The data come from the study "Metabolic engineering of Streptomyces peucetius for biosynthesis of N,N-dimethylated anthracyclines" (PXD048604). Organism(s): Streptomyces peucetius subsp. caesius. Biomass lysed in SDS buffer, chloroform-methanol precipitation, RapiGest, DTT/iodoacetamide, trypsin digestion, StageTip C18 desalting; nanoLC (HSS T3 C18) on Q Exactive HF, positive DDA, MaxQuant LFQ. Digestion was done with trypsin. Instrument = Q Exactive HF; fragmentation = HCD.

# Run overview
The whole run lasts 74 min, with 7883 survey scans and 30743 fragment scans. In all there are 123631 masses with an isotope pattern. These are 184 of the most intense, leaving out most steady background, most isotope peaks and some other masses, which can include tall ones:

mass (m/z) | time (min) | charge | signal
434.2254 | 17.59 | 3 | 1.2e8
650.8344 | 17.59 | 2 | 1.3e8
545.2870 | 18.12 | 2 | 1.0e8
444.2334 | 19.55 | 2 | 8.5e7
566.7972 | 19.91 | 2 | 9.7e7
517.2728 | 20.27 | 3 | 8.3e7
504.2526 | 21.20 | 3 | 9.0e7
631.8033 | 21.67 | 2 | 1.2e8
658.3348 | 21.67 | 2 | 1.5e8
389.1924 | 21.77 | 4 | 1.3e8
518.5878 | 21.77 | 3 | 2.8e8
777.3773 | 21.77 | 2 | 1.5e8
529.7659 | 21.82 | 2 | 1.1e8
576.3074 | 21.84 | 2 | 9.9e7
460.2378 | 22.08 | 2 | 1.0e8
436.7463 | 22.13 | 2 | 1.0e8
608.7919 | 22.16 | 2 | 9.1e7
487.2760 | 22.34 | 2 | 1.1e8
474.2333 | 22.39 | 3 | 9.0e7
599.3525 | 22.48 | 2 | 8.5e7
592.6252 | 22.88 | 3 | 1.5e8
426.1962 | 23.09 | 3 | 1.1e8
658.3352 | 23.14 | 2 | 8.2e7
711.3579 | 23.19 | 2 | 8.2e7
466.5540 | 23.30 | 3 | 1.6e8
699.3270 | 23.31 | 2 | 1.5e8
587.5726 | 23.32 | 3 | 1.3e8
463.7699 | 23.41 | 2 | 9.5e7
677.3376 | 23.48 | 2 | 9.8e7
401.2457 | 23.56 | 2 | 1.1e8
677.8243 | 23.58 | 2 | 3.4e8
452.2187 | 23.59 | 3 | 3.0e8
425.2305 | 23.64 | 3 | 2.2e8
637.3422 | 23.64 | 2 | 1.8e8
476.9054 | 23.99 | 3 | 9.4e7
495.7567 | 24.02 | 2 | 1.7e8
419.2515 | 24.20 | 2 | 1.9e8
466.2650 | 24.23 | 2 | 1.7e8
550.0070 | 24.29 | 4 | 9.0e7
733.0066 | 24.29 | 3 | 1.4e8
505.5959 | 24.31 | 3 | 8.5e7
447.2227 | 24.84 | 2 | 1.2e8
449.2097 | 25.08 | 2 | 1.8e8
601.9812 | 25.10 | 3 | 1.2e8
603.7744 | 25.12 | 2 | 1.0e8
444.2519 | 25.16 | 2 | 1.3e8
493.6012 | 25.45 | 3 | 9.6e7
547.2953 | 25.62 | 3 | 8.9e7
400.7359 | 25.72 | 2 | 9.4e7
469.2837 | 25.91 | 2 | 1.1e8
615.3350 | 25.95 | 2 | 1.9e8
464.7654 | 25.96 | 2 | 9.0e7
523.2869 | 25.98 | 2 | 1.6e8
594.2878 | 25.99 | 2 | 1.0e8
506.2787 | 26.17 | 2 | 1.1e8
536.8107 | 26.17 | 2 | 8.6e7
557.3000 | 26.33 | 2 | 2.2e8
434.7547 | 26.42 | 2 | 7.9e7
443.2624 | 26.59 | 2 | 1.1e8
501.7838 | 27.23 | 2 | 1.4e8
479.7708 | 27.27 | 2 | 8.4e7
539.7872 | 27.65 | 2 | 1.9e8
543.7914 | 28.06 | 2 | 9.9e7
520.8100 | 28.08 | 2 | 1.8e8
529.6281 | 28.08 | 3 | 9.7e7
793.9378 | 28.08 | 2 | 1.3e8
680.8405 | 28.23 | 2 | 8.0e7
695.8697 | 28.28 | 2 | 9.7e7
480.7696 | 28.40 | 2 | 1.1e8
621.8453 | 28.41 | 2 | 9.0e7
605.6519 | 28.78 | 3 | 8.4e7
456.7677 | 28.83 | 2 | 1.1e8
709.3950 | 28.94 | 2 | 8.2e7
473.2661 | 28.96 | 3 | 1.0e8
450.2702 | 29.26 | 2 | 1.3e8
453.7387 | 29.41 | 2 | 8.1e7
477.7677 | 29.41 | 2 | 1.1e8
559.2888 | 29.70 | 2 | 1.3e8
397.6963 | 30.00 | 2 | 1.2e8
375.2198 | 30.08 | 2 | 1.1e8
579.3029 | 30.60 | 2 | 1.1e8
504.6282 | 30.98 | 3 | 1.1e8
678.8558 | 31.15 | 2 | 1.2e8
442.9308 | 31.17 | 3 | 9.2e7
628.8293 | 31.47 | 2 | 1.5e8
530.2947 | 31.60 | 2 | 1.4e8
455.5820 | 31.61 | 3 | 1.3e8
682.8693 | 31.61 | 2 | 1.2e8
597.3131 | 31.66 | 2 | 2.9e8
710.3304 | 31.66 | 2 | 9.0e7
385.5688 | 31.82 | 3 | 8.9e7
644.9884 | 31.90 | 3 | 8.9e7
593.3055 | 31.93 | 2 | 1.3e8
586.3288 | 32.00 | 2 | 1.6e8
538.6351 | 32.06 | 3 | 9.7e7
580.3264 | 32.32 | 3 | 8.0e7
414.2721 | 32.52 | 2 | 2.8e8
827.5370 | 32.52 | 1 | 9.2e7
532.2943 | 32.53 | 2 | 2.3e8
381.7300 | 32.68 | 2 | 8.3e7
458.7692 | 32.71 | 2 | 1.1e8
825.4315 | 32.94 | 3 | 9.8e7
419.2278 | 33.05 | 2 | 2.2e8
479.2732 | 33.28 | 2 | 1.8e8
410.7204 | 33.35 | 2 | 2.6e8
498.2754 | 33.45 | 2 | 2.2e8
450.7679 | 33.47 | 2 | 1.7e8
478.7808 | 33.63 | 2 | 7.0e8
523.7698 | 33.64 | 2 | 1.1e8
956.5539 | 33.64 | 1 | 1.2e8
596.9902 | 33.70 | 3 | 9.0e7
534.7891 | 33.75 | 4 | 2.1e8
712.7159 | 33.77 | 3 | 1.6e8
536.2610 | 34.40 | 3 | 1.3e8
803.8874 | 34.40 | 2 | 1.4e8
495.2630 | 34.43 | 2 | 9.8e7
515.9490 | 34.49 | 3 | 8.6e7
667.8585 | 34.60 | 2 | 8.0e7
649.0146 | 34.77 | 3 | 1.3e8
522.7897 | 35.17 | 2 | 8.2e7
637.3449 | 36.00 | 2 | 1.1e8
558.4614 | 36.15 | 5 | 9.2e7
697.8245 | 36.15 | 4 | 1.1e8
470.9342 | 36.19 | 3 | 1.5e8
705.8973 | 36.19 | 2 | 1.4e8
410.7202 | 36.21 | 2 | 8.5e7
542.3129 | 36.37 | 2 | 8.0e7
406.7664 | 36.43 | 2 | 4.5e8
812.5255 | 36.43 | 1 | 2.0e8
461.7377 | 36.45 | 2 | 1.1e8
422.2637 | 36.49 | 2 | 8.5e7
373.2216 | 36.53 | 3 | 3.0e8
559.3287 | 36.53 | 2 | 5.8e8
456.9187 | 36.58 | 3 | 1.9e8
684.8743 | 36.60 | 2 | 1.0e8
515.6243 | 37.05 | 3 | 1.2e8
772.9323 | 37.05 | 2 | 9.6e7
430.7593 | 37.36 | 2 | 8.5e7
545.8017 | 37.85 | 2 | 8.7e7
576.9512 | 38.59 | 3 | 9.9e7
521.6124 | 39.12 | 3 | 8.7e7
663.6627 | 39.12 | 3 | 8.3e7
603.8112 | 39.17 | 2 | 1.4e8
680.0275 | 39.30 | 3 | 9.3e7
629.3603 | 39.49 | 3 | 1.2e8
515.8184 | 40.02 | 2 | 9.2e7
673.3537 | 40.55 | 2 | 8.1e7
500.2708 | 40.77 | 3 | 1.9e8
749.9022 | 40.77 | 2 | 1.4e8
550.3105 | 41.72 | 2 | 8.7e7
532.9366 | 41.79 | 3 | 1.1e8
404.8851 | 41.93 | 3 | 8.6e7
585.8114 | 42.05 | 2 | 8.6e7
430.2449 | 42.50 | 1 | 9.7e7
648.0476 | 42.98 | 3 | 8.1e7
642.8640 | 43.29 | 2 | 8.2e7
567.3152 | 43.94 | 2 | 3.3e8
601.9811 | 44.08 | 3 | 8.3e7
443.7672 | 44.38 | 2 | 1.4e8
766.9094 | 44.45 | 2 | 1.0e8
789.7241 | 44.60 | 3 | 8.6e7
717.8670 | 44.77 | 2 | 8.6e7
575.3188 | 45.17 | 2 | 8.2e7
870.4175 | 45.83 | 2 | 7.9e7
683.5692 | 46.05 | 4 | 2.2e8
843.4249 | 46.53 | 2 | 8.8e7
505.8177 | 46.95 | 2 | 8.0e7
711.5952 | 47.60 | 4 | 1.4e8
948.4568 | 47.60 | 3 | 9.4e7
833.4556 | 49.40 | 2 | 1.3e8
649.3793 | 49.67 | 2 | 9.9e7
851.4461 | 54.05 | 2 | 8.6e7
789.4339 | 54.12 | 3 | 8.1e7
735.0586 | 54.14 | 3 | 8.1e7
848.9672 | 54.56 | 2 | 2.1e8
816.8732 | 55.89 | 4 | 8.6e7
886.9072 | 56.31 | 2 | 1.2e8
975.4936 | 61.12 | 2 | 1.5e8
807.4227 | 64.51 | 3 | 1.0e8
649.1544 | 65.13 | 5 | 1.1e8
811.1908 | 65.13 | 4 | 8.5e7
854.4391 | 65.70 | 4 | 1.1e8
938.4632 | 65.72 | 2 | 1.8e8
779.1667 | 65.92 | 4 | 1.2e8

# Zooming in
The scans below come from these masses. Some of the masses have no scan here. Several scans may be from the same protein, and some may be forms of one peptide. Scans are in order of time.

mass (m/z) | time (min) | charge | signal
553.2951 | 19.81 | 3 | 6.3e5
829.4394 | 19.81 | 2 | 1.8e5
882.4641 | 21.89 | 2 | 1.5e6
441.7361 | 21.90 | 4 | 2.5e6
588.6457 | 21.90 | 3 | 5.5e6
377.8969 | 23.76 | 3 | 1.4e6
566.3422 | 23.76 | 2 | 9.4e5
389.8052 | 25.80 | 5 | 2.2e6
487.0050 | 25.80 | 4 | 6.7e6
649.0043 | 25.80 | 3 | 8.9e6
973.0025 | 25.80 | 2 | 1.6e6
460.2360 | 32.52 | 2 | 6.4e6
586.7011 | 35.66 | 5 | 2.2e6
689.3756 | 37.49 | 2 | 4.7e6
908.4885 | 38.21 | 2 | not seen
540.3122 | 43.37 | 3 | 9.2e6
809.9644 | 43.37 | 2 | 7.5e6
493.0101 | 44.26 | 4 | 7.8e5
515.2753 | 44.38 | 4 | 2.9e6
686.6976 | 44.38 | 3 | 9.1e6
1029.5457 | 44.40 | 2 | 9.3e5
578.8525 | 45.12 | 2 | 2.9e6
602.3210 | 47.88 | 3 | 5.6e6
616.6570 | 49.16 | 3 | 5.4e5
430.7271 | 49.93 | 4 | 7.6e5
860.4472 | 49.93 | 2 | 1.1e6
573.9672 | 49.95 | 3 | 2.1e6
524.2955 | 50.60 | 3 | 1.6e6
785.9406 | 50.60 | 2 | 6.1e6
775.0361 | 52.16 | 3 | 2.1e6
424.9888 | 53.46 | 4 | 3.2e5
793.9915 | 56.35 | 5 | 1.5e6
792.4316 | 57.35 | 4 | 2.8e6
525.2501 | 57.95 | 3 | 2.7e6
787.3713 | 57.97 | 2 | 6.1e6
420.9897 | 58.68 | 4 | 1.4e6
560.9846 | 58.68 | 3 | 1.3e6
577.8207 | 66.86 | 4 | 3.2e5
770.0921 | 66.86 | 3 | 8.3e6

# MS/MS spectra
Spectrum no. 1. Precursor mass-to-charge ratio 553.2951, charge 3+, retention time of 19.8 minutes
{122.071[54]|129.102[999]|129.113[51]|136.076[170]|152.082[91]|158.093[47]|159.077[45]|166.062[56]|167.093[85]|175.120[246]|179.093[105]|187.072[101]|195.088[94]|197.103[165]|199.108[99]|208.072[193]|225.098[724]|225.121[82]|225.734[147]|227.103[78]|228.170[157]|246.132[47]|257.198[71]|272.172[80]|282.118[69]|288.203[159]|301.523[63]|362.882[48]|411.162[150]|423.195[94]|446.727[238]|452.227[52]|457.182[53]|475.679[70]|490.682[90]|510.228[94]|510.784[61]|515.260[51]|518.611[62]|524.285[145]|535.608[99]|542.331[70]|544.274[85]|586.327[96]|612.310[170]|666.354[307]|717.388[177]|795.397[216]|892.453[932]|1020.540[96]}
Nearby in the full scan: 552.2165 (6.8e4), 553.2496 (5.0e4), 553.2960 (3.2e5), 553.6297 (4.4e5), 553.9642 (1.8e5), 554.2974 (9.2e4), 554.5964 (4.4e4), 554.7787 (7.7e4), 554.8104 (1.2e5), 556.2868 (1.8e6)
Peak labels:
175.120: y1 +R
452.227: y3 +NY
666.354: y5 +TI
795.397: y6 +E
892.453: y7 +P
446.727: y7++
1020.540: y8 +K
510.784: y8++
717.388: y12++
524.285: y13+++ +H
225.098: b2 +SH
282.118: b3 +G
411.162: b4 +E
510.228: b5 +V
158.093: y1-NH3
197.103: a2
159.077: int. GE-CO
167.093: int. HG-CO
187.072: int. GE
195.088: int. HG
199.108: int. PE-CO
227.103: int. PE
228.170: int. VK
257.198: int. KK
423.195: int. HGEV
129.113: Imm-R
136.076: Imm-Y
Proposed peptide: SHGEVKKPETINYR
Match probability: 0.99
Source protein: DNA-directed RNA polymerase subunit beta' (rpoC, A0ABY6I9X6)

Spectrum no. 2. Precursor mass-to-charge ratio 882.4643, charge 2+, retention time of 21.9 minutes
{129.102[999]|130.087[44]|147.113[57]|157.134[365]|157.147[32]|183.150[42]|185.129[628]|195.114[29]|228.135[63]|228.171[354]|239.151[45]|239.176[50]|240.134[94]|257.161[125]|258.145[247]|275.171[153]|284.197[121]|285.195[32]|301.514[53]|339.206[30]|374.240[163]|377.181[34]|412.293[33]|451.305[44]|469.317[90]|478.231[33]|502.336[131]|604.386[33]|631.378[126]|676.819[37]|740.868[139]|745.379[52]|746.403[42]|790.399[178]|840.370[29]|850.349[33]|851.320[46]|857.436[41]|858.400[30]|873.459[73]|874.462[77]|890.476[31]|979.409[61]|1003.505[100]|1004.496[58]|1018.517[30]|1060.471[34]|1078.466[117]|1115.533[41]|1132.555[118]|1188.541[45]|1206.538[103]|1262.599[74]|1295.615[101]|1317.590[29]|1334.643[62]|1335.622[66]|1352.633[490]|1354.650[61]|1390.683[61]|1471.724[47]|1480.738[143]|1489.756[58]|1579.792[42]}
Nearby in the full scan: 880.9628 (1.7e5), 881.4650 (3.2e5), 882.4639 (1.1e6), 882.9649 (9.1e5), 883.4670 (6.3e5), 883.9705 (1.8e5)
Peak labels:
147.113: y1 +K
275.171: y2 +Q
374.240: y3 +V
502.336: y4 +K
631.378: y5 +E
746.403: y6 +D
874.462: y7 +Q
1003.505: y8 +E
1132.555: y9 +E
1295.615: y10 +Y
1352.633: y11 +G
676.819: y11++
1480.738: y12 +K
740.868: y12++
1579.792: y13 +V
790.399: y13++
185.129: b2 +AI
284.197: b3 +V
412.293: b4 +K
469.317: b5 +G
1018.517: b9
1262.599: b11 +DE
1390.683: b12 +K
1489.756: b13 +V
745.379: b13++
129.102: y1-H2O
130.087: y1-NH3
257.161: y2-H2O
258.145: y2-NH3
857.436: y7-NH3
1335.622: y11-NH3
451.305: b5-H2O
1115.533: b10-H2O
1471.724: b13-H2O
157.134: a2
873.459: prec-H2O++
228.135: int. VQ
228.171: int. VK
478.231: int. KGYE
Proposed peptide: AIVKGYEEQDEKVQK
Match probability: 0.99
Source protein: DNA-directed RNA polymerase subunit beta' (rpoC, A0ABY6I9X6)

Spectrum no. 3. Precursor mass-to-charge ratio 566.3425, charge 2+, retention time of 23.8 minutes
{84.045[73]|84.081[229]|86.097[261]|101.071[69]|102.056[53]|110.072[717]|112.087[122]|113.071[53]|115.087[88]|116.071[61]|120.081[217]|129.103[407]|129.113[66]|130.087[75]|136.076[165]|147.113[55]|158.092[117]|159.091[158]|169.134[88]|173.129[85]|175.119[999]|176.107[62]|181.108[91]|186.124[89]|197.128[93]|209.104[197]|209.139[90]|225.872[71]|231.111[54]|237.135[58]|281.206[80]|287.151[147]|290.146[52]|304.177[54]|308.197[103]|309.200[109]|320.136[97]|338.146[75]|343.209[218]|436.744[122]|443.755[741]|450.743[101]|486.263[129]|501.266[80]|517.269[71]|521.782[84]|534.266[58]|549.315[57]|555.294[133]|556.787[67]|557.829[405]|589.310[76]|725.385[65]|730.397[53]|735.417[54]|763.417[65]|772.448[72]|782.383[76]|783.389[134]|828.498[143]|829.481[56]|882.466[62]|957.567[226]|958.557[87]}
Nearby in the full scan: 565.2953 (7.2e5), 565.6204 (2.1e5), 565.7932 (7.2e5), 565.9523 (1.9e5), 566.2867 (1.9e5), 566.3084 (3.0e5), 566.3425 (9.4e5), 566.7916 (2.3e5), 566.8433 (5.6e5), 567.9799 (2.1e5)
Peak labels:
175.119: y1 +R
828.498: y7
304.177: b2 +FR
772.448: b6
829.481: b7 +G
957.567: b8 +K
158.092: y1-NH3
343.209: y3-NH3
287.151: b2-NH3
557.829: prec-NH3++
84.045: Imm-Q-NH3
84.081: Imm-K-NH3
86.097: Imm-L/I
101.071: Imm-Q
112.087: Imm-R-NH3
120.081: Imm-F
129.113: Imm-R
Proposed peptide: FRQNLLGKR
Match probability: 0.95
Source protein: DNA-directed RNA polymerase subunit beta' (rpoC, A0ABY6I9X6)

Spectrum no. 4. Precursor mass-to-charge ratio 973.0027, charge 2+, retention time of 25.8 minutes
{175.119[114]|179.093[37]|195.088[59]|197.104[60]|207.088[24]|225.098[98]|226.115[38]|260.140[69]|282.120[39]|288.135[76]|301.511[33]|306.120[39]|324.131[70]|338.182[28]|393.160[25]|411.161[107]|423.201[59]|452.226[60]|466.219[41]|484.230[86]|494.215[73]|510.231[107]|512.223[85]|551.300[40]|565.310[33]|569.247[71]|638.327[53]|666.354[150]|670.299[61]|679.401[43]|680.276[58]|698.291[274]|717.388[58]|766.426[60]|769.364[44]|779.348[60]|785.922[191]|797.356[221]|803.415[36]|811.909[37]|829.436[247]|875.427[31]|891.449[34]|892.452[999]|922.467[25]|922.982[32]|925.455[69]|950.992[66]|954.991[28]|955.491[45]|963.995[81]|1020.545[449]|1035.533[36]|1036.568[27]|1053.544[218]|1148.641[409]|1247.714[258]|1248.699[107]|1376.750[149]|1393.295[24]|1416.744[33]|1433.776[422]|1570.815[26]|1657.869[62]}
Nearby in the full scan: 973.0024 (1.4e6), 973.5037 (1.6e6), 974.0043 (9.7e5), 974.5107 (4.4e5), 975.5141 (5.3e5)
Compared with scan 1, this peptide measures about 287.13 Da heavier. Shared peaks include scan 1's y1, y3, y5, y7, y8 and y12++. Moved by the same mass: scan 1's b2 to 512.223 (b4 here), b3 to 569.247 (b5 here), b4 to 698.291 (b6 here), b5 to 797.356 (b7 here).
Peak labels:
175.119: y1 +R
338.182: y2 +Y
452.226: y3 +N
565.310: y4 +I
666.354: y5 +T
892.452: y7 +PE
1020.545: y8 +K
1148.641: y9 +K
1247.714: y10 +V
1376.750: y11 +E
1433.776: y12 +G
717.388: y12++
1570.815: y13 +H
785.922: y13++
1657.869: y14 +S
829.436: y14++
922.467: y15++ +W
288.135: b2 +TW
512.223: b4 +SH
569.247: b5 +G
698.291: b6 +E
797.356: b7 +V
925.455: b8 +K
1053.544: b9 +K
875.427: y7-NH3
1416.744: y12-NH3
494.215: b4-H2O
680.276: b6-H2O
779.348: b7-H2O
1035.533: b9-H2O
260.140: a2
484.230: a4
670.299: a6
769.364: a7
963.995: prec-H2O++
195.088: int. HG
197.104: int. SH-CO
207.088: int. SH-H2O
225.098: int. SH
282.120: int. SHG
306.120: int. HGE-H2O
324.131: int. HGE
411.161: int. SHGE
423.201: int. HGEV
Proposed peptide: TWSHGEVKKPETINYR
Match probability: 0.99
Source protein: DNA-directed RNA polymerase subunit beta' (rpoC, A0ABY6I9X6)

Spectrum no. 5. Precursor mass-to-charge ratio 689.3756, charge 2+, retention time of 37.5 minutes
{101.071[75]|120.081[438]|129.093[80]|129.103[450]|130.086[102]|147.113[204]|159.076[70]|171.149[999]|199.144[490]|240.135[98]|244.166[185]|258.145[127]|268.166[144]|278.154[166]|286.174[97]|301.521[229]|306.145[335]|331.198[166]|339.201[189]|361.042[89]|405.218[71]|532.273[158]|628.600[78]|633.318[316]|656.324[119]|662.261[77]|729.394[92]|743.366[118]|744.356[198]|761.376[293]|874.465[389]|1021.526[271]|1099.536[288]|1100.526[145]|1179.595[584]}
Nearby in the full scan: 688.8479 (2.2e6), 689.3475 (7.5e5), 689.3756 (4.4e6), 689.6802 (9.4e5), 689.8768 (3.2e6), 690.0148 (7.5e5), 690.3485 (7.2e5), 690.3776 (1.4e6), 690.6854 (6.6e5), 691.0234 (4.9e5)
Peak labels:
147.113: y1 +K
244.166: y2 +P
331.198: y3 +S
532.273: y5 +SN
633.318: y6 +T
761.376: y7 +Q
874.465: y8 +L
1021.526: y9 +F
1179.595: y11 +SA
199.144: b2 +VV
286.174: b3 +S
129.103: y1-H2O
130.086: y1-NH3
743.366: y7-H2O
744.356: y7-NH3
268.166: b3-H2O
339.201: b4-H2O
171.149: a2
159.076: int. SA
240.135: int. VSA-H2O
258.145: int. VSA
306.145: int. SAF
101.071: Imm-Q
120.081: Imm-F
Proposed peptide: VVSAFLQTSNSPK
Match probability: 0.99
Source protein: DNA-directed RNA polymerase subunit beta' (rpoC, A0ABY6I9X6)

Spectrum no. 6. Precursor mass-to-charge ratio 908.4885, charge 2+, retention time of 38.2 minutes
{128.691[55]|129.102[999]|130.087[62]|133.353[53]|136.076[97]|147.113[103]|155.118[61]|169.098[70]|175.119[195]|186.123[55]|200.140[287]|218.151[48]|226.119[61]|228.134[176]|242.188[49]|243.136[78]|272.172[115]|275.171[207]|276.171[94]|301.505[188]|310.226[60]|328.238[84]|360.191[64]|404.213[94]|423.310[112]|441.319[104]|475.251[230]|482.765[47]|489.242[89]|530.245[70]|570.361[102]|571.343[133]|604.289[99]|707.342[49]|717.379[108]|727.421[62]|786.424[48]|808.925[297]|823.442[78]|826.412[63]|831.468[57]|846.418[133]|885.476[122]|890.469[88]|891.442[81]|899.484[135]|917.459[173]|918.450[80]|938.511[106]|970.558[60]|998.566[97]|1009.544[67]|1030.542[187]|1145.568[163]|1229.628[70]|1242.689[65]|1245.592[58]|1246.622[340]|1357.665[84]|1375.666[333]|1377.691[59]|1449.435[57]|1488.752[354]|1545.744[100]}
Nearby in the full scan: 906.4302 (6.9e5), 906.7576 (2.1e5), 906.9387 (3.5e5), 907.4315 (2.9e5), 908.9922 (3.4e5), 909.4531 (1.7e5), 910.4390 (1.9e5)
Peak labels:
147.113: y1 +K
218.151: y2 +A
275.171: y3 +G
404.213: y4 +E
475.251: y5 +A
604.289: y6 +E
717.379: y7 +L
846.418: y8 +E
917.459: y9 +A
1030.542: y10 +L
1145.568: y11 +D
1246.622: y12 +T
1375.666: y13 +E
1488.752: y14 +L
808.925: y15++ +K
200.140: b2 +AK
328.238: b3 +K
441.319: b4 +L
570.361: b5 +E
970.558: b9
129.102: y1-H2O
130.087: y1-NH3
1357.665: y13-H2O
310.226: b3-H2O
423.310: b4-H2O
899.484: prec-H2O++
242.188: int. KL
243.136: int. LE
Proposed peptide: AKKLETDLAELEAEGAK
Match probability: 0.99
Source protein: DNA-directed RNA polymerase subunit beta' (rpoC, A0ABY6I9X6)

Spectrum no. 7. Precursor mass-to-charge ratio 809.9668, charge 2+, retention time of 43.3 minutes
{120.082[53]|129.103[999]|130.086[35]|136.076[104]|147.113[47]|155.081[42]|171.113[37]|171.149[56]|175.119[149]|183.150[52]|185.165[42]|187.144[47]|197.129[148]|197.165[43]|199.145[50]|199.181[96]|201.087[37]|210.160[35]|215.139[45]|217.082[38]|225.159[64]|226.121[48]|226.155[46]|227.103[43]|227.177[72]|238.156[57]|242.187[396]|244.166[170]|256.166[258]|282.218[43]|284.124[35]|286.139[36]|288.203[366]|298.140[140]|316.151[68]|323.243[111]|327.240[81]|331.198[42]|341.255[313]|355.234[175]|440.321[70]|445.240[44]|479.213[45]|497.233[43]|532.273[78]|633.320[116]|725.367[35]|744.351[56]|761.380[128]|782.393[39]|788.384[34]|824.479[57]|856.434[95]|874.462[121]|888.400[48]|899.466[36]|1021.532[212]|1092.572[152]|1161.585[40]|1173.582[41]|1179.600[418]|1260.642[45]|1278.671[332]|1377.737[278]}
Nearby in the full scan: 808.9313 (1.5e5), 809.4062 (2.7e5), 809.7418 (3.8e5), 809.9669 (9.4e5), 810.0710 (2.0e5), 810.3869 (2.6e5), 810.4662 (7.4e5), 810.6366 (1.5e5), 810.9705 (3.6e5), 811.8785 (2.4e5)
Compared with scan 5, this peptide measures about 241.18 Da heavier. Recurring here: that scan's y2, y3, y5, y6, y7, y8, y9 and y11. Moved by the same mass: scan 5's b2 to 440.321 (b4 here).
Peak labels:
147.113: y1 +K
244.166: y2 +P
331.198: y3 +S
445.240: y4 +N
532.273: y5 +S
633.320: y6 +T
761.380: y7 +Q
874.462: y8 +L
1021.532: y9 +F
1092.572: y10 +A
1179.600: y11 +S
1278.671: y12 +V
1377.737: y13 +V
242.187: b2 +LK
341.255: b3 +V
440.321: b4 +V
129.103: y1-H2O
130.086: y1-NH3
226.155: y2-H2O
744.351: y7-NH3
1161.585: y11-H2O
225.159: b2-NH3
323.243: b3-H2O
171.149: int. VV-CO
199.145: int. VV
327.240: int. KVV
120.082: Imm-F
Proposed peptide: LKVVSAFLQTSNSPK
Match probability: 0.99
Source protein: DNA-directed RNA polymerase subunit beta' (rpoC, A0ABY6I9X6)

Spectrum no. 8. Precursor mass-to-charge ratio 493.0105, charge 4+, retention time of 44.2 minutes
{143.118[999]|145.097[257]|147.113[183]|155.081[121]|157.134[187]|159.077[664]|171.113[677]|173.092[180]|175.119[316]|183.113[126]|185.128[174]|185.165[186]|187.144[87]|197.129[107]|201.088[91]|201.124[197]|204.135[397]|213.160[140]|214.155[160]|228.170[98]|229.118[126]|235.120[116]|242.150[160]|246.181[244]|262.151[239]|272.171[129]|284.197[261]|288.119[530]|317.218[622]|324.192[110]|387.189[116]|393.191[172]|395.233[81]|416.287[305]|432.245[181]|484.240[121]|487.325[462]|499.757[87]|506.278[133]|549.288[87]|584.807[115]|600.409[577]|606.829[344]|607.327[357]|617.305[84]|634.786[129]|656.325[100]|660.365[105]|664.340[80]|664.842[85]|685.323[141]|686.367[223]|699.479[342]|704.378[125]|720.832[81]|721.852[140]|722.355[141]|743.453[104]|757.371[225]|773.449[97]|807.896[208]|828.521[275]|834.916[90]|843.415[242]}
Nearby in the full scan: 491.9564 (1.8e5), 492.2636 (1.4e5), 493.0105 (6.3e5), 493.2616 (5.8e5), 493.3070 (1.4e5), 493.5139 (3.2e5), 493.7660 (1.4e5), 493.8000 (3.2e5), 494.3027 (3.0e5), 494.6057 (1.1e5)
Peak labels:
147.113: y1 +K
246.181: y2 +V
432.245: y4 +GE
606.829: y10++
664.340: y11++ +D
721.852: y12++ +D
807.896: y14++ +TA
843.415: y15++ +A
171.113: b2 +IG
284.197: b3 +L
757.371: b8
228.170: y2-H2O
143.118: a2
242.150: int. GLA
288.119: int. TAD
607.327: y10++ isotope
664.842: y11++ isotope
722.355: y12++ isotope
Proposed peptide: IGLATADDIRTWSHGEVK
Match probability: 0.99
Source protein: DNA-directed RNA polymerase subunit beta' (rpoC, A0ABY6I9X6)

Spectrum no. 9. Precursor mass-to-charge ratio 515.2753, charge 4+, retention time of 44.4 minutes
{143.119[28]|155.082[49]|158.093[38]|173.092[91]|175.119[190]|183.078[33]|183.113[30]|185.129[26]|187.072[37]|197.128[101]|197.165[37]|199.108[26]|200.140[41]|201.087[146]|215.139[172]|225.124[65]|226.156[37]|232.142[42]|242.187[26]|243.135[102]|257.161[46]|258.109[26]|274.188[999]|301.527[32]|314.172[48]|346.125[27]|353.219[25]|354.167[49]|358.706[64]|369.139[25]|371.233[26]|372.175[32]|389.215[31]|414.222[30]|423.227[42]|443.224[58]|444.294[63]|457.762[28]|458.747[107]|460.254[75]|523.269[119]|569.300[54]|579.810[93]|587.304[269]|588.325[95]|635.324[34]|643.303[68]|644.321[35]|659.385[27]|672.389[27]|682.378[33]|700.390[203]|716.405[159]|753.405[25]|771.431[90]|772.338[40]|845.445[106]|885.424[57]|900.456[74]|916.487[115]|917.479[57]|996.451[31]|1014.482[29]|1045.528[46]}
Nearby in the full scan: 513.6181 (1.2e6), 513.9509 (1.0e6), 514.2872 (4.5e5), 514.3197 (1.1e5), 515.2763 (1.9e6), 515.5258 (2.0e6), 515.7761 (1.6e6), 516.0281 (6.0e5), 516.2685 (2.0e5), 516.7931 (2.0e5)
Peak labels:
175.119: y1 +R
274.188: y2 +V
389.215: y3 +D
460.254: y4 +A
659.385: y6 +AK
716.405: y7 +G
358.706: y7++
845.445: y8 +E
423.227: y8++
916.487: y9 +A
458.747: y9++
1045.528: y10 +E
523.269: y10++
579.810: y11++ +L
242.187: b2 +KL
371.233: b3 +E
587.304: b5 +TD
700.390: b6 +L
771.431: b7 +A
158.093: y1-NH3
257.161: y2-NH3
443.224: y4-NH3
414.222: y8-H2O++
635.324: y12-H2O++
353.219: b3-H2O
569.300: b5-H2O
682.378: b6-H2O
672.389: a6
173.092: int. AE-CO
183.078: int. AE-H2O
185.129: int. LA
187.072: int. EG
200.140: int. AK
201.087: int. AE
215.139: int. LE-CO
225.124: int. LE-H2O
243.135: int. LE
258.109: int. AEG
314.172: int. LAE
346.125: int. ETD
354.167: int. ELE-H2O
372.175: int. ELE
Proposed peptide: KLETDLAELEAEGAKADVR
Match probability: 0.99
Source protein: DNA-directed RNA polymerase subunit beta' (rpoC, A0ABY6I9X6)

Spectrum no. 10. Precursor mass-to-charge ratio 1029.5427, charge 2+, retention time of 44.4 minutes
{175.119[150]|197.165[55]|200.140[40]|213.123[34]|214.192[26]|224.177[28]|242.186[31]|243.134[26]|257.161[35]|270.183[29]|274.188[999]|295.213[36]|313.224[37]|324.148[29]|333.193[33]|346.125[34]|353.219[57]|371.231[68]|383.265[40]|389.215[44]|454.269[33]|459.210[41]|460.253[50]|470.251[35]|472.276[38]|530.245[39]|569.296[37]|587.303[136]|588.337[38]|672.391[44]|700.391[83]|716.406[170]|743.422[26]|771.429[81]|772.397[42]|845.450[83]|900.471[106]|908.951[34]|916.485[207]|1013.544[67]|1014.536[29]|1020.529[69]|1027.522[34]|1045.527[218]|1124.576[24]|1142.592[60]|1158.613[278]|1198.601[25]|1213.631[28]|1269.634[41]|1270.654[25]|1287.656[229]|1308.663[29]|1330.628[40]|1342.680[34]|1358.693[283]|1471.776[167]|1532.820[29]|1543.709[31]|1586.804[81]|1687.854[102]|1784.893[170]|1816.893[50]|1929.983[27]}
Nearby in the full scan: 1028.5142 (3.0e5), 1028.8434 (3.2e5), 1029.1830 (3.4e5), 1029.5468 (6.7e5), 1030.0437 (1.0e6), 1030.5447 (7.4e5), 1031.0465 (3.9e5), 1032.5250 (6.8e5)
The same neutral mass as scan 9, at another charge and at about the same time. Shared peaks include that scan's y1, y2, y3, y4, y7, y8, y9 and y10.
Peak labels:
175.119: y1 +R
274.188: y2 +V
389.215: y3 +D
460.253: y4 +A
716.406: y7 +GAK
845.450: y8 +E
916.485: y9 +A
1045.527: y10 +E
1158.613: y11 +L
1287.656: y12 +E
1358.693: y13 +A
1471.776: y14 +L
1586.804: y15 +D
1687.854: y16 +T
1816.893: y17 +E
908.951: y17++
1929.983: y18 +L
242.186: b2 +KL
371.231: b3 +E
472.276: b4 +T
587.303: b5 +D
700.391: b6 +L
771.429: b7 +A
900.471: b8 +E
1013.544: b9 +L
1142.592: b10 +E
1213.631: b11 +A
1342.680: b12 +E
1784.893: b17
257.161: y2-NH3
1027.522: y10-H2O
1269.634: y12-H2O
224.177: b2-H2O
353.219: b3-H2O
454.269: b4-H2O
569.296: b5-H2O
1124.576: b10-H2O
214.192: a2
672.391: a6
1020.529: prec-H2O++
200.140: int. AK
243.134: int. LE
346.125: int. ETD
459.210: int. LETD
Proposed peptide: KLETDLAELEAEGAKADVR
Match probability: 0.99
Source protein: DNA-directed RNA polymerase subunit beta' (rpoC, A0ABY6I9X6)

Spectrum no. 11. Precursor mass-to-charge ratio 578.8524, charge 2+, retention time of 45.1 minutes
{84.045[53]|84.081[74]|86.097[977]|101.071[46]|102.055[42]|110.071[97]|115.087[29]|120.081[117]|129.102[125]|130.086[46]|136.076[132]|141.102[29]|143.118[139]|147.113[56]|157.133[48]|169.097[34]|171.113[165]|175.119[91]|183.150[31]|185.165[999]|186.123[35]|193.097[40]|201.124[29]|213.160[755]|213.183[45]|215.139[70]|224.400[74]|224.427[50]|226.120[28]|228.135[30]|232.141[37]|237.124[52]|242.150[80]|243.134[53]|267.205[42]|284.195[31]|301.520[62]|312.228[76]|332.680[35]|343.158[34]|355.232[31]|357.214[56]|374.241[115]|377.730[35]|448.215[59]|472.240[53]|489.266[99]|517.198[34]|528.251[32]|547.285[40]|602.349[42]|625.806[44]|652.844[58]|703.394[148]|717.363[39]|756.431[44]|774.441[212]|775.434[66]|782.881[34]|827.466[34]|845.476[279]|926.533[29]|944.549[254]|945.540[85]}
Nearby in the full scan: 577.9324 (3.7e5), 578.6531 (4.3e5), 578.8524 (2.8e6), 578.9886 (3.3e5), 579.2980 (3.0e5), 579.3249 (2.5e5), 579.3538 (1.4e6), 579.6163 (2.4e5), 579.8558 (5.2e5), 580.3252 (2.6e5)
Peak labels:
147.113: y1 +K
374.241: y3 +NL
489.266: y4 +D
602.349: y5 +L
703.394: y6 +T
774.441: y7 +A
845.476: y8 +A
944.549: y9 +V
213.160: b2 +VI
312.228: b3 +V
129.102: y1-H2O
130.086: y1-NH3
357.214: y3-NH3
472.240: y4-NH3
756.431: y7-H2O
827.466: y8-H2O
926.533: y9-H2O
185.165: a2
143.118: int. VA-CO
171.113: int. VA
215.139: int. TL
228.135: int. NL
242.150: int. VAA
284.195: int. IVA
355.232: int. IVAA
84.081: Imm-K-NH3
86.097: Imm-L/I
Proposed peptide: VIVAATLDNLK
Match probability: 0.99
Source protein: DNA-directed RNA polymerase subunit beta' (rpoC, A0ABY6I9X6)

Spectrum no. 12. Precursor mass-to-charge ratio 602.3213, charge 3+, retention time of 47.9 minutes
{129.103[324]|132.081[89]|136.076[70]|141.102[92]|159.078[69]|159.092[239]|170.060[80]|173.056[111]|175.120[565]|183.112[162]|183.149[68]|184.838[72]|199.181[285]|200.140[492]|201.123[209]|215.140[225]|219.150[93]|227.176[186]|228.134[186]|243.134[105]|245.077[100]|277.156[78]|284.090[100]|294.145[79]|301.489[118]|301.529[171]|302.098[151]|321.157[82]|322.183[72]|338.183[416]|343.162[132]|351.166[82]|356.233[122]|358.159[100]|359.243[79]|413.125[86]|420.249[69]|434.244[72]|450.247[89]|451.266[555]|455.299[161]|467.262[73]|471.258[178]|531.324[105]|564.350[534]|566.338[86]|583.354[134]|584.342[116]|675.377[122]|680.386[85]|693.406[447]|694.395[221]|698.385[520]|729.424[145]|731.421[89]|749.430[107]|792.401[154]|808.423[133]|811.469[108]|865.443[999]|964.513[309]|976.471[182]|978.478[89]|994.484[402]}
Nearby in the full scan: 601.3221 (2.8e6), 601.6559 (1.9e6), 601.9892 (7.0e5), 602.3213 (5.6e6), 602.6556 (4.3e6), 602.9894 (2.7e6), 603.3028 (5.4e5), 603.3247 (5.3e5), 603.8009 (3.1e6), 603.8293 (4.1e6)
Peak labels:
175.120: y1 +R
338.183: y2 +Y
451.266: y3 +L
564.350: y4 +L
808.423: y6 +DE
865.443: y7 +G
994.484: y8 +E
228.134: b2 +NL
356.233: b3 +K
455.299: b4 +V
583.354: b5 +Q
698.385: b6 +D
811.469: b7 +L
321.157: y2-NH3
434.244: y3-NH3
675.377: y5-H2O
976.471: y8-H2O
219.150: b4-H2O++
566.338: b5-NH3
200.140: a2
173.056: int. GD
199.181: int. LL-CO
215.140: int. LE-CO
227.176: int. LL
243.134: int. LE
245.077: int. DE
277.156: int. LY
284.090: int. EGD-H2O
302.098: int. EGD
343.162: int. VQD
358.159: int. DLE
471.258: int. KVQD
136.076: Imm-Y
Proposed peptide: NLKVQDLEGDELLYR
Match probability: 0.99
Source protein: DNA-directed RNA polymerase subunit beta' (rpoC, A0ABY6I9X6)

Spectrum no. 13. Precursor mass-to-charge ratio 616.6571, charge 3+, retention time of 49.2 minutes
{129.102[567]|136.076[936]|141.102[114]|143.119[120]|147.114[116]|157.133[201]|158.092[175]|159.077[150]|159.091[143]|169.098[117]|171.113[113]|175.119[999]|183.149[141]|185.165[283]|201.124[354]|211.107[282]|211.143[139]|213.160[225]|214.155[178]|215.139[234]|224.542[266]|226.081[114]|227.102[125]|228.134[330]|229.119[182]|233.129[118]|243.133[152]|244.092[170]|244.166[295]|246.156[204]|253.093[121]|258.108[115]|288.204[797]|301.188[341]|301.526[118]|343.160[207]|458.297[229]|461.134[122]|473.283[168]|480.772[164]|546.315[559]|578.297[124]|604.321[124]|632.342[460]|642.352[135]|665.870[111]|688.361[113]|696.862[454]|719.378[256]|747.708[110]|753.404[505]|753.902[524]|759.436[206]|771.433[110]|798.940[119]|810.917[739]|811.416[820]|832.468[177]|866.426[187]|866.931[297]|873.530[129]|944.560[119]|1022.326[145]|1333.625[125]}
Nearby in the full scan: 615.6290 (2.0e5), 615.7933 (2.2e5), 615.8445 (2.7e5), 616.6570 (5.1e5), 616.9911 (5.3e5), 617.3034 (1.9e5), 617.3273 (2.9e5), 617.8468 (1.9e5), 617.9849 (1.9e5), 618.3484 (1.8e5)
Peak labels:
175.119: y1 +R
288.204: y2 +L
546.315: y8++
632.342: y10++ +GD
696.862: y11++ +E
753.404: y12++ +L
810.917: y13++ +D
228.134: b2 +VQ
343.160: b3 +D
158.092: y1-NH3
832.468: y6-NH3
473.283: y7-NH3++
866.426: y14-NH3++
211.107: b2-NH3
201.124: int. DL-CO
215.139: int. LE-CO
229.119: int. DL
243.133: int. LE
244.092: int. QD
136.076: Imm-Y
753.902: y12++ isotope
811.416: y13++ isotope
866.931: y14-NH3++ isotope
Proposed peptide: VQDLEGDELLYRELR
Match probability: 0.99
Source protein: DNA-directed RNA polymerase subunit beta' (rpoC, A0ABY6I9X6)

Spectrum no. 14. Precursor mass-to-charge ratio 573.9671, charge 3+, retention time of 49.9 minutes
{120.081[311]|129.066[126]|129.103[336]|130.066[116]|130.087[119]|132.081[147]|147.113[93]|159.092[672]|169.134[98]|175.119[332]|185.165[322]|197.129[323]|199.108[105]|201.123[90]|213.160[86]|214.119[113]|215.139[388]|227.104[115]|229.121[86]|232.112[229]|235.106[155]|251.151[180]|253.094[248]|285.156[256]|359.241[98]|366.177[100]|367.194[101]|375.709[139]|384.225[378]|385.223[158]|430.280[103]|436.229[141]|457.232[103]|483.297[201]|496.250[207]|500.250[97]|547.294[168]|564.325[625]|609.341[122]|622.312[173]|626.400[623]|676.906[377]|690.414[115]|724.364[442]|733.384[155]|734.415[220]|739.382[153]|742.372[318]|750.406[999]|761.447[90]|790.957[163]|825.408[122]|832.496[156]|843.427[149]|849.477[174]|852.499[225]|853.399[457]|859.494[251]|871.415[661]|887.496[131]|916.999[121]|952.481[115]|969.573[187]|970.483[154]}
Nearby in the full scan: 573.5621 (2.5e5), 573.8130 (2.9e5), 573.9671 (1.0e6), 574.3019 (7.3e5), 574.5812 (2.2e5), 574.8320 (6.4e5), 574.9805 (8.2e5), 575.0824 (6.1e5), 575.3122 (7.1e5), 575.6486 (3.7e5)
Peak labels:
147.113: y1 +K
564.325: y4 +NRF
750.406: y5 +W
375.709: y5++
849.477: y6 +V
739.382: y11++
742.372: b6
871.415: b7 +E
970.483: b8 +V
129.103: y1-H2O
130.087: y1-NH3
547.294: y4-NH3
733.384: y5-NH3
367.194: y5-NH3++
496.250: b4-H2O
609.341: b5-H2O
724.364: b6-H2O
853.399: b7-H2O
952.481: b8-H2O
215.139: a2
843.427: a7
385.223: int. IDR
457.232: int. WNR
500.250: int. DRLD
120.081: Imm-F
159.092: Imm-W
Proposed peptide: EIDRLDEVWNRFK
Match probability: 0.99
Source protein: DNA-directed RNA polymerase subunit beta' (rpoC, A0ABY6I9X6)

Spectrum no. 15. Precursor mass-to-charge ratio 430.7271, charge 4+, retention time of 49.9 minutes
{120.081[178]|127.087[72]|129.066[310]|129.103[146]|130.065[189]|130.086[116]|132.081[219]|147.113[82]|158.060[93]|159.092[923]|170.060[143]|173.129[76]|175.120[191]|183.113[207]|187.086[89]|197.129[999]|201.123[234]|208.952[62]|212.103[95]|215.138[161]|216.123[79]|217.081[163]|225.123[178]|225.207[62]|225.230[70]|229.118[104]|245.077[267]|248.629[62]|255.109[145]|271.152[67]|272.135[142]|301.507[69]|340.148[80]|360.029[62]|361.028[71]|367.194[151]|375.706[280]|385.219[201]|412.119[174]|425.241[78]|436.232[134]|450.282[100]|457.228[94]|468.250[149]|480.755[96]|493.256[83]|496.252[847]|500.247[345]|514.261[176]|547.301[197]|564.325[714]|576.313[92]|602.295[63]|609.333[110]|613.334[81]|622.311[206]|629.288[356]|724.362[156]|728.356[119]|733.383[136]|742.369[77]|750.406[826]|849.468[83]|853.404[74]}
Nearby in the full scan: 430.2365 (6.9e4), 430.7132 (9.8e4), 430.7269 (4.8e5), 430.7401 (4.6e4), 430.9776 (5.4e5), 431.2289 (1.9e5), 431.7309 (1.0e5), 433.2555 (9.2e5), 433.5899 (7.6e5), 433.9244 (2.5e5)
Same neutral mass as scan 14, in a different charge state and at about the same time. Recurring here: that scan's b6, y1, y4, y5, y5++ and y6.
Peak labels:
147.113: y1 +K
450.282: y3 +RF
564.325: y4 +N
750.406: y5 +W
375.706: y5++
849.468: y6 +V
425.241: y6++
493.256: y11+++
514.261: b4
742.369: b6 +LD
129.103: y1-H2O
130.086: y1-NH3
547.301: y4-NH3
733.383: y5-NH3
367.194: y5-NH3++
480.755: y7-H2O++
225.123: b2-H2O
340.148: b3-H2O
496.252: b4-H2O
248.629: b4-H2O++
609.333: b5-H2O
724.362: b6-H2O
853.404: b7-H2O
215.138: a2
201.123: int. ID-CO
217.081: int. DE-CO
229.118: int. ID
245.077: int. DE
271.152: int. NR
272.135: int. DR
385.219: int. IDR
457.228: int. WNR
500.247: int. DRLD
120.081: Imm-F
159.092: Imm-W
Proposed peptide: EIDRLDEVWNRFK
Match probability: 0.99
Source protein: DNA-directed RNA polymerase subunit beta' (rpoC, A0ABY6I9X6)

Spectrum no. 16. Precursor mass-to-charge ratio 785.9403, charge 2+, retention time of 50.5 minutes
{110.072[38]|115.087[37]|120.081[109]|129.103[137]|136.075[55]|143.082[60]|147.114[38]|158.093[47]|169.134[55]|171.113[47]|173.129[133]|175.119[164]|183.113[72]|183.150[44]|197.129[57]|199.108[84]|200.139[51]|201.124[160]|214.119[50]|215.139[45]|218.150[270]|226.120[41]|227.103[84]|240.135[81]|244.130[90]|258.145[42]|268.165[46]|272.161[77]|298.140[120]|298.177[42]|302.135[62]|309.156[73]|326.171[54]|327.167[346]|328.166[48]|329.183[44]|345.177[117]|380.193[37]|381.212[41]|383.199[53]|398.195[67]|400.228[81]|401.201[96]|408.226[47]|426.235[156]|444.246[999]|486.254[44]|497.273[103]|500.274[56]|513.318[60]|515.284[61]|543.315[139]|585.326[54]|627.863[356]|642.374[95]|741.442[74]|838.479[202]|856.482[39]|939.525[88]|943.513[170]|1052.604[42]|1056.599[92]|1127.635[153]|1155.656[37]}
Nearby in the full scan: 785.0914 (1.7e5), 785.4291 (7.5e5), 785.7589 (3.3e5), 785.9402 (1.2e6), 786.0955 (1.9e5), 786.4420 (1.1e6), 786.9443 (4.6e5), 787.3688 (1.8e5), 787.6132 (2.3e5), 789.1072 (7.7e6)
Peak labels:
147.114: y1 +K
218.150: y2 +A
543.315: y5 +VPE
856.482: y8 +DVV
943.513: y9 +S
1056.599: y10 +I
244.130: b3 +SGV
345.177: b4 +T
444.246: b5 +V
515.284: b6 +A
1127.635: b12
129.103: y1-H2O
200.139: y2-H2O
201.124: y2-NH3
329.183: y3-H2O
838.479: y8-H2O
226.120: b3-H2O
327.167: b4-H2O
426.235: b5-H2O
497.273: b6-H2O
169.134: int. VP-CO
171.113: int. VA
197.129: int. VP
199.108: int. PE-CO
227.103: int. PE
240.135: int. GVT-H2O
258.145: int. GVT
272.161: int. TVA
298.140: int. PEA
302.135: int. SDV
326.171: int. VPE
401.201: int. SDVV
Proposed peptide: SGVTVAISDVVVPEAK
Match probability: 0.99
Source protein: DNA-directed RNA polymerase subunit beta' (rpoC, A0ABY6I9X6)
Likely also present: AAAAQKNGLFEAEITPVEIPQR, 3+, precursor 785.09. Ions: b2 143.082, y1 175.119, b3 214.119, y3 400.228, y4 513.318, y8 939.525

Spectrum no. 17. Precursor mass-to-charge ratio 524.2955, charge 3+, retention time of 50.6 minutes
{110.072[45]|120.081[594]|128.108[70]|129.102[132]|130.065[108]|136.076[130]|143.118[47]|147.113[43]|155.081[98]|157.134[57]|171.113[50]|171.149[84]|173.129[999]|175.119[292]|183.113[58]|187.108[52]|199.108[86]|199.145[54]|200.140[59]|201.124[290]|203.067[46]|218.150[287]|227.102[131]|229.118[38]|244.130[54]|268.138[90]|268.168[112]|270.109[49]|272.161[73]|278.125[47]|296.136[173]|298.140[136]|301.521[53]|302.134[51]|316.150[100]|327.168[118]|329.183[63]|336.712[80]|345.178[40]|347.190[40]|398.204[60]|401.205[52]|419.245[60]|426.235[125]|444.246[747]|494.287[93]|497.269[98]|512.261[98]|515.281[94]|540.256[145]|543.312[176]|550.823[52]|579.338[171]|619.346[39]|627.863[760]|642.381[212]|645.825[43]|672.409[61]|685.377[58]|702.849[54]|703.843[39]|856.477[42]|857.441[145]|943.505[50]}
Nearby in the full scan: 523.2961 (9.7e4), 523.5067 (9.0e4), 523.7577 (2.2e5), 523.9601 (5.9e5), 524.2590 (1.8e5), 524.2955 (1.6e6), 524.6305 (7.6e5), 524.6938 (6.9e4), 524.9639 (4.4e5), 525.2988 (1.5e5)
The same neutral mass as scan 16, in a different charge state and at about the same time. Shared peaks include that scan's b4, b5, b6, y1, y2, y5, y8 and y9.
Peak labels:
147.113: y1 +K
218.150: y2 +A
347.190: y3 +E
543.312: y5 +VP
272.161: y5++
642.381: y6 +V
856.477: y8 +DV
943.505: y9 +S
244.130: b3 +SGV
345.178: b4 +T
444.246: b5 +V
515.281: b6 +A
129.102: y1-H2O
200.140: y2-H2O
201.124: y2-NH3
329.183: y3-H2O
327.168: b4-H2O
426.235: b5-H2O
497.269: b6-H2O
298.140: int. PEA
302.134: int. SDV
316.150: int. ISD
401.205: int. SDVV
Proposed peptide: SGVTVAISDVVVPEAK
Match probability: 0.99
Source protein: DNA-directed RNA polymerase subunit beta' (rpoC, A0ABY6I9X6)

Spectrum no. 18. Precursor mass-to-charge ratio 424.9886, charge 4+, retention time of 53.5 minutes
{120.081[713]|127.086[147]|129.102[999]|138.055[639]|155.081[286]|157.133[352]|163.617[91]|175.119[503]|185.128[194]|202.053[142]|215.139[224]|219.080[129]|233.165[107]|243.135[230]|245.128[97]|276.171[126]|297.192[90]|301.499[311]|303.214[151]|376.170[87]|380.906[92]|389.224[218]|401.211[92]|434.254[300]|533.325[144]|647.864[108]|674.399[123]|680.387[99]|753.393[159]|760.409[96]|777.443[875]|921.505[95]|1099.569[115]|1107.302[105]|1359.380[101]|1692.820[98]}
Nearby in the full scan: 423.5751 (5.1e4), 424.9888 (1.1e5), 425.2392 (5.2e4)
Peak labels:
175.119: y1 +R
303.214: y2 +K
434.254: y3 +M
533.325: y4 +V
680.387: y5 +F
777.443: y6 +P
389.224: y6++
219.080: b2 +AM[+15.9949]
155.081: b2-CH4SO
753.393: b13-NH3++
157.133: int. AL-CO
185.128: int. AL
215.139: int. LE-CO
243.135: int. LE
245.128: int. PF
276.171: int. FK
120.081: Imm-F
Proposed peptide: AM[+15.9949]ALELFKPFVMKR
Match probability: 0.99
Source protein: DNA-directed RNA polymerase subunit beta' (rpoC, A0ABY6I9X6)

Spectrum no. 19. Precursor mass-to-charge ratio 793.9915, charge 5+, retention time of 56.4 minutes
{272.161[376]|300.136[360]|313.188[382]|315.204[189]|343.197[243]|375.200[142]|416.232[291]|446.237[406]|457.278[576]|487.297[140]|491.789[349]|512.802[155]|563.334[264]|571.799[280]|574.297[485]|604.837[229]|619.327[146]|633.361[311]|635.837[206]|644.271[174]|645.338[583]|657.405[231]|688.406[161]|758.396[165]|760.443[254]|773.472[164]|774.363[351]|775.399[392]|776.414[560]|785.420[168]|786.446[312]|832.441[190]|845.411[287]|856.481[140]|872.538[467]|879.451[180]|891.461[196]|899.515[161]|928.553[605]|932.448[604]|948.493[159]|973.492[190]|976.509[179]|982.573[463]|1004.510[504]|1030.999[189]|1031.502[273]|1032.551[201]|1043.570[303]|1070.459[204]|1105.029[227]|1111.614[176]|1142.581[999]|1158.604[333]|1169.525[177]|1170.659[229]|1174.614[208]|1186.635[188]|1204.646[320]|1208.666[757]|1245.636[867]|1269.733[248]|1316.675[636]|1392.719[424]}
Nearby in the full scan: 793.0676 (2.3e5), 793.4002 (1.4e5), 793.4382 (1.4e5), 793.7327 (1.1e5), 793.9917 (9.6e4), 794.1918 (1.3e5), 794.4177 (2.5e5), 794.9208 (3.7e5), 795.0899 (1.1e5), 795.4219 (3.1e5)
Peak labels: nothing assigned
Proposed peptide: none found

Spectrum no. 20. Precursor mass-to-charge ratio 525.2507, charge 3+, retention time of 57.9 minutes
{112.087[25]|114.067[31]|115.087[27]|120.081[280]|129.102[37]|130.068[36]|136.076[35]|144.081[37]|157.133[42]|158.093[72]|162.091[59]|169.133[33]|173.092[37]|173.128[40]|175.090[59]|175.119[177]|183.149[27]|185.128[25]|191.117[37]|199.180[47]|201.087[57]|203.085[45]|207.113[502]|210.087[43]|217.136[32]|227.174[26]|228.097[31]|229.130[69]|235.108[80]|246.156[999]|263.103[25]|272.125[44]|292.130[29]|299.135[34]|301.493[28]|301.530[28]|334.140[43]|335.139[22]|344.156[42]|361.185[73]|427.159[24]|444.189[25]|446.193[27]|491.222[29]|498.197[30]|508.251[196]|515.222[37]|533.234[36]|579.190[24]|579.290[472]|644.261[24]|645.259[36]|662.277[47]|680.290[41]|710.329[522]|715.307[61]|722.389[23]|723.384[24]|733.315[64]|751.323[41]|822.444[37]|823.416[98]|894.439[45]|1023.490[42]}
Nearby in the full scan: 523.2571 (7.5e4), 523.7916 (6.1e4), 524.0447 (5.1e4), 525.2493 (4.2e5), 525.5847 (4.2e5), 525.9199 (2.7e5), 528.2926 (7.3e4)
Peak labels:
175.119: y1 +R
246.156: y2 +A
361.185: y3 +D
508.251: y4 +F
579.290: y5 +A
710.329: y6 +M
823.416: y7 +I
894.439: y8 +A
1023.490: y9 +E
235.108: b2 +SF
292.130: b3 +G
680.290: b7
751.323: b8 +A
158.093: y1-NH3
229.130: y2-NH3
344.156: y3-NH3
491.222: y4-NH3
533.234: b6-H2O
662.277: b7-H2O
733.315: b8-H2O
207.113: a2
157.133: int. AI-CO
173.092: int. TA
175.090: int. MA-CO
185.128: int. AI
201.087: int. AE
203.085: int. MA
263.103: int. FD
272.125: int. AEA
334.140: int. AFD
112.087: Imm-R-NH3
120.081: Imm-F
Proposed peptide: SFGSTAEAIMAFDAR
Match probability: 0.99
Source protein: DNA-directed RNA polymerase subunit beta' (rpoC, A0ABY6I9X6)

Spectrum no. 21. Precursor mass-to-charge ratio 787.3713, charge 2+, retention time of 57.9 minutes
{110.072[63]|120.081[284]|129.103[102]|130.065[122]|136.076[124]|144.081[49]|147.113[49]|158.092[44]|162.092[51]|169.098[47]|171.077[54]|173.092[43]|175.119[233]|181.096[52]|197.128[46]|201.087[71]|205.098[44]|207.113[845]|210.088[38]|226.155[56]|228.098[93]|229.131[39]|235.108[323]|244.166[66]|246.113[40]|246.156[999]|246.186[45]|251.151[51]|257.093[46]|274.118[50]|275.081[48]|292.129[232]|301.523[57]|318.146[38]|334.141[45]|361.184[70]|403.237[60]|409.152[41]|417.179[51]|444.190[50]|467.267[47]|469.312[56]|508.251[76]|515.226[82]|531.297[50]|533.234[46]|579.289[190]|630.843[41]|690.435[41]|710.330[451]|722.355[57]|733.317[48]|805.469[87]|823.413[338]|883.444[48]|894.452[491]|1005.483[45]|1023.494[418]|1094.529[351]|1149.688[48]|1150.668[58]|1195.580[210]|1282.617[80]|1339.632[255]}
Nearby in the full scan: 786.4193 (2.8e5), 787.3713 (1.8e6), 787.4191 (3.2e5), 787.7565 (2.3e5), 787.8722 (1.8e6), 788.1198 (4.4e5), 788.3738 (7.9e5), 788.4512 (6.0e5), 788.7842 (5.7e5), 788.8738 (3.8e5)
Same neutral mass as scan 20, at another charge and at about the same time. Shared peaks include that scan's y2, y3, y4, y5, y6, y7, y8 and y9.
Peak labels:
175.119: y1 +R
246.156: y2 +A
361.184: y3 +D
508.251: y4 +F
579.289: y5 +A
710.330: y6 +M
823.413: y7 +I
894.452: y8 +A
1023.494: y9 +E
1094.529: y10 +A
1195.580: y11 +T
1282.617: y12 +S
1339.632: y13 +G
235.108: b2 +SF
292.129: b3 +G
158.092: y1-NH3
229.131: y2-NH3
1005.483: y9-H2O
274.118: b3-H2O
533.234: b6-H2O
733.317: b8-H2O
207.113: a2
173.092: int. TA
201.087: int. AE
205.098: int. FG
334.141: int. AFD
120.081: Imm-F
Proposed peptide: SFGSTAEAIMAFDAR
Match probability: 0.99
Source protein: DNA-directed RNA polymerase subunit beta' (rpoC, A0ABY6I9X6)

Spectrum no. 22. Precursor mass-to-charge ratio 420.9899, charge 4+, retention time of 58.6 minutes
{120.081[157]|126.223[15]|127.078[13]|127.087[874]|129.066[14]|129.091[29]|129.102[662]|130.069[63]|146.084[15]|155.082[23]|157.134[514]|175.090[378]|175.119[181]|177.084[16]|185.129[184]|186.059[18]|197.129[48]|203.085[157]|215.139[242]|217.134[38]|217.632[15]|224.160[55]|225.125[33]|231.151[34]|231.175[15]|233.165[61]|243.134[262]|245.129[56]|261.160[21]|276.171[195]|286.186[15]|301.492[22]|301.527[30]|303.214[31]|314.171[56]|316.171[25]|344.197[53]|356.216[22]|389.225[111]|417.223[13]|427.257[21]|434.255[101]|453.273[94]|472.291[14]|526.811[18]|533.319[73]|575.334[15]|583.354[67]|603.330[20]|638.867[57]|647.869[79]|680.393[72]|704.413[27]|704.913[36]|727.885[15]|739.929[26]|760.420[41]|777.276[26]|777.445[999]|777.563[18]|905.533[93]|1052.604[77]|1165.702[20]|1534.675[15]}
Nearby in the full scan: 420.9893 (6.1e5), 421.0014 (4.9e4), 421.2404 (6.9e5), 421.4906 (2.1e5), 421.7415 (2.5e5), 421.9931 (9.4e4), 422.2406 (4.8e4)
Relative to scan 18, this peptide measures about 15.99 Da lighter. The peaks in common include scan 18's y1, y2, y3, y4, y5, y6 and y6++. Shifted by that mass: that scan's b2 to 203.085.
Peak labels:
175.119: y1 +R
303.214: y2 +K
434.255: y3 +M
217.632: y3++
533.319: y4 +V
680.393: y5 +F
777.445: y6 +P
389.225: y6++
905.533: y7 +K
453.273: y7++
1052.604: y8 +F
526.811: y8++
1165.702: y9 +L
583.354: y9++
647.869: y10++ +E
704.413: y11++ +L
739.929: y12++ +A
203.085: b2 +AM
286.186: y2-NH3
417.223: y3-NH3
760.420: y6-NH3
638.867: y10-H2O++
175.090: a2
157.134: int. AL-CO
185.129: int. AL
215.139: int. LE-CO
217.134: int. PF-CO
225.125: int. LE-H2O
233.165: int. LF-CO
243.134: int. LE
245.129: int. PF
261.160: int. LF
276.171: int. FK
314.171: int. ALE
316.171: int. MAL
344.197: int. PFV
356.216: int. LEL
427.257: int. ALEL
472.291: int. KPFV
603.330: int. PFVMK
120.081: Imm-F
704.913: y11++ isotope
Proposed peptide: AMALELFKPFVMKR
Match probability: 0.99
Source protein: DNA-directed RNA polymerase subunit beta' (rpoC, A0ABY6I9X6)

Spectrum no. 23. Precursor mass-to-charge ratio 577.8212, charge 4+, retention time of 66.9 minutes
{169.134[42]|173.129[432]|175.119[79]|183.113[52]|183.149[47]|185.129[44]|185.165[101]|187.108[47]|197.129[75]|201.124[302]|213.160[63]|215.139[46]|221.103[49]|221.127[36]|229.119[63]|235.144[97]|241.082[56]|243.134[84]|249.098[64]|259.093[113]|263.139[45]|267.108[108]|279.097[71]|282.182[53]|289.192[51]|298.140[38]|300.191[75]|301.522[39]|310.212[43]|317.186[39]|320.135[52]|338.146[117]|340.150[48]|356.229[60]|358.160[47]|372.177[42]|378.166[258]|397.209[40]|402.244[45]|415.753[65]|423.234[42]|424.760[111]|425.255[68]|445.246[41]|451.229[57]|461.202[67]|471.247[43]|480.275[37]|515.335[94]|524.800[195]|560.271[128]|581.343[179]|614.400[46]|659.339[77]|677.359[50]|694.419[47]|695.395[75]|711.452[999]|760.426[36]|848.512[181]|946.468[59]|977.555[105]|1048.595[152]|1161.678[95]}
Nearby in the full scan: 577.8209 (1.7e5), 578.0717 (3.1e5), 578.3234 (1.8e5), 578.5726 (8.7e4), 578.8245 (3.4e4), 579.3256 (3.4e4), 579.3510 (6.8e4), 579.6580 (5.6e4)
Peak labels:
175.119: y1 +R
402.244: y3 +LN
515.335: y4 +L
614.400: y5 +V
711.452: y6 +P
356.229: y6++
848.512: y7 +H
424.760: y7++
977.555: y8 +E
1048.595: y9 +A
524.800: y9++
1161.678: y10 +I
581.343: y10++
695.395: y12++ +EV
201.124: b2 +TV
300.191: b3 +V
677.359: b6 +YDV
694.419: y6-NH3
480.275: y8-H2O++
183.113: b2-H2O
282.182: b3-H2O
445.246: b4-H2O
560.271: b5-H2O
659.339: b6-H2O
173.129: a2
169.134: int. PV-CO
185.129: int. IA
185.165: int. VL-CO
197.129: int. PV
213.160: int. VL
215.139: int. LE-CO
229.119: int. EV
235.144: int. VY-CO
241.082: int. EE-H2O
243.134: int. LE
249.098: int. EH-H2O
259.093: int. EE
263.139: int. VY
267.108: int. EH
279.097: int. YD
310.212: int. PVL
320.135: int. AEH-H2O
338.146: int. AEH
340.150: int. EEV-H2O
358.160: int. EEV
372.177: int. LEE
378.166: int. VYD
451.229: int. IAEH
471.247: int. VLEE
Proposed peptide: TVVYDVLEEVIAEHPVLLNR
Match probability: 0.99
Source protein: DNA-directed RNA polymerase subunit beta' (rpoC, A0ABY6I9X6)

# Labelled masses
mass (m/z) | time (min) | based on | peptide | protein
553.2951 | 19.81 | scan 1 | SHGEVKKPETINYR | rpoC
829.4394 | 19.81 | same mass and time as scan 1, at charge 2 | SHGEVKKPETINYR | rpoC
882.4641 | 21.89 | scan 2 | AIVKGYEEQDEKVQK | rpoC
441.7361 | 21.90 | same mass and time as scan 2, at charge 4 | AIVKGYEEQDEKVQK | rpoC
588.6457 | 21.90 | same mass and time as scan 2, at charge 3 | AIVKGYEEQDEKVQK | rpoC
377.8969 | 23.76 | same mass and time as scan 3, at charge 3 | FRQNLLGKR | rpoC
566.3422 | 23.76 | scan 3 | FRQNLLGKR | rpoC
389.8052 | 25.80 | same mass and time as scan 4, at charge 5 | TWSHGEVKKPETINYR | rpoC
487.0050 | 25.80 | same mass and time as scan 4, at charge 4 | TWSHGEVKKPETINYR | rpoC
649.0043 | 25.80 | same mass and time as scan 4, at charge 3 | TWSHGEVKKPETINYR | rpoC
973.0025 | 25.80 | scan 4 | TWSHGEVKKPETINYR | rpoC
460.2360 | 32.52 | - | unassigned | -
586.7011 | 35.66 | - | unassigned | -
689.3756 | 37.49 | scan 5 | VVSAFLQTSNSPK | rpoC
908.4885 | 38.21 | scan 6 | AKKLETDLAELEAEGAK | rpoC
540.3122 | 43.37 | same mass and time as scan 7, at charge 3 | LKVVSAFLQTSNSPK | rpoC
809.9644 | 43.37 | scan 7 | LKVVSAFLQTSNSPK | rpoC
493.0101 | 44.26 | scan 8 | IGLATADDIRTWSHGEVK | rpoC
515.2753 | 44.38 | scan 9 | KLETDLAELEAEGAKADVR | rpoC
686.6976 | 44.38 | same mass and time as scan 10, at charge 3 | KLETDLAELEAEGAKADVR | rpoC
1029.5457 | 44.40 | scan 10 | KLETDLAELEAEGAKADVR | rpoC
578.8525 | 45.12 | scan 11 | VIVAATLDNLK | rpoC
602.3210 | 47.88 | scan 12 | NLKVQDLEGDELLYR | rpoC
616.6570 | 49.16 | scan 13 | VQDLEGDELLYRELR | rpoC
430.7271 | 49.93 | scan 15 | EIDRLDEVWNRFK | rpoC
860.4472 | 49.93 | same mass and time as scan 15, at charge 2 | EIDRLDEVWNRFK | rpoC
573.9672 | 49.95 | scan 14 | EIDRLDEVWNRFK | rpoC
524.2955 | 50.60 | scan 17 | SGVTVAISDVVVPEAK | rpoC
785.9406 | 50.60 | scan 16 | SGVTVAISDVVVPEAK | rpoC
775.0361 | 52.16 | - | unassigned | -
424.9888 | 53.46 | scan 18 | AM[+15.9949]ALELFKPFVMKR | rpoC
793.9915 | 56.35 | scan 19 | unassigned | -
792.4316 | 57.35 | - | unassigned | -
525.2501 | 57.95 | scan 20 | SFGSTAEAIMAFDAR | rpoC
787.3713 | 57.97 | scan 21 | SFGSTAEAIMAFDAR | rpoC
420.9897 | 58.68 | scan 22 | AMALELFKPFVMKR | rpoC
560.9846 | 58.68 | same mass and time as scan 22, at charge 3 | AMALELFKPFVMKR | rpoC
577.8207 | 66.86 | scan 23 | TVVYDVLEEVIAEHPVLLNR | rpoC
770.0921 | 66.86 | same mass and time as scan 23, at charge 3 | TVVYDVLEEVIAEHPVLLNR | rpoC

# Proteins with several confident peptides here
- Scans 1, 2, 3, 4, 5, 6, 7, 8, 9, 10, 11, 12, 13, 14, 15, 16, 17, 18, 20, 21, 22 and 23: 17 peptides of DNA-directed RNA polymerase subunit beta' (rpoC, A0ABY6I9X6). These scans cover residues 12-37, 174-194, 215-245, 296-310, 413-421, 446-459, 481-500, 603-617, 702-712, 722-737 and 739-753 of its 1299 residues.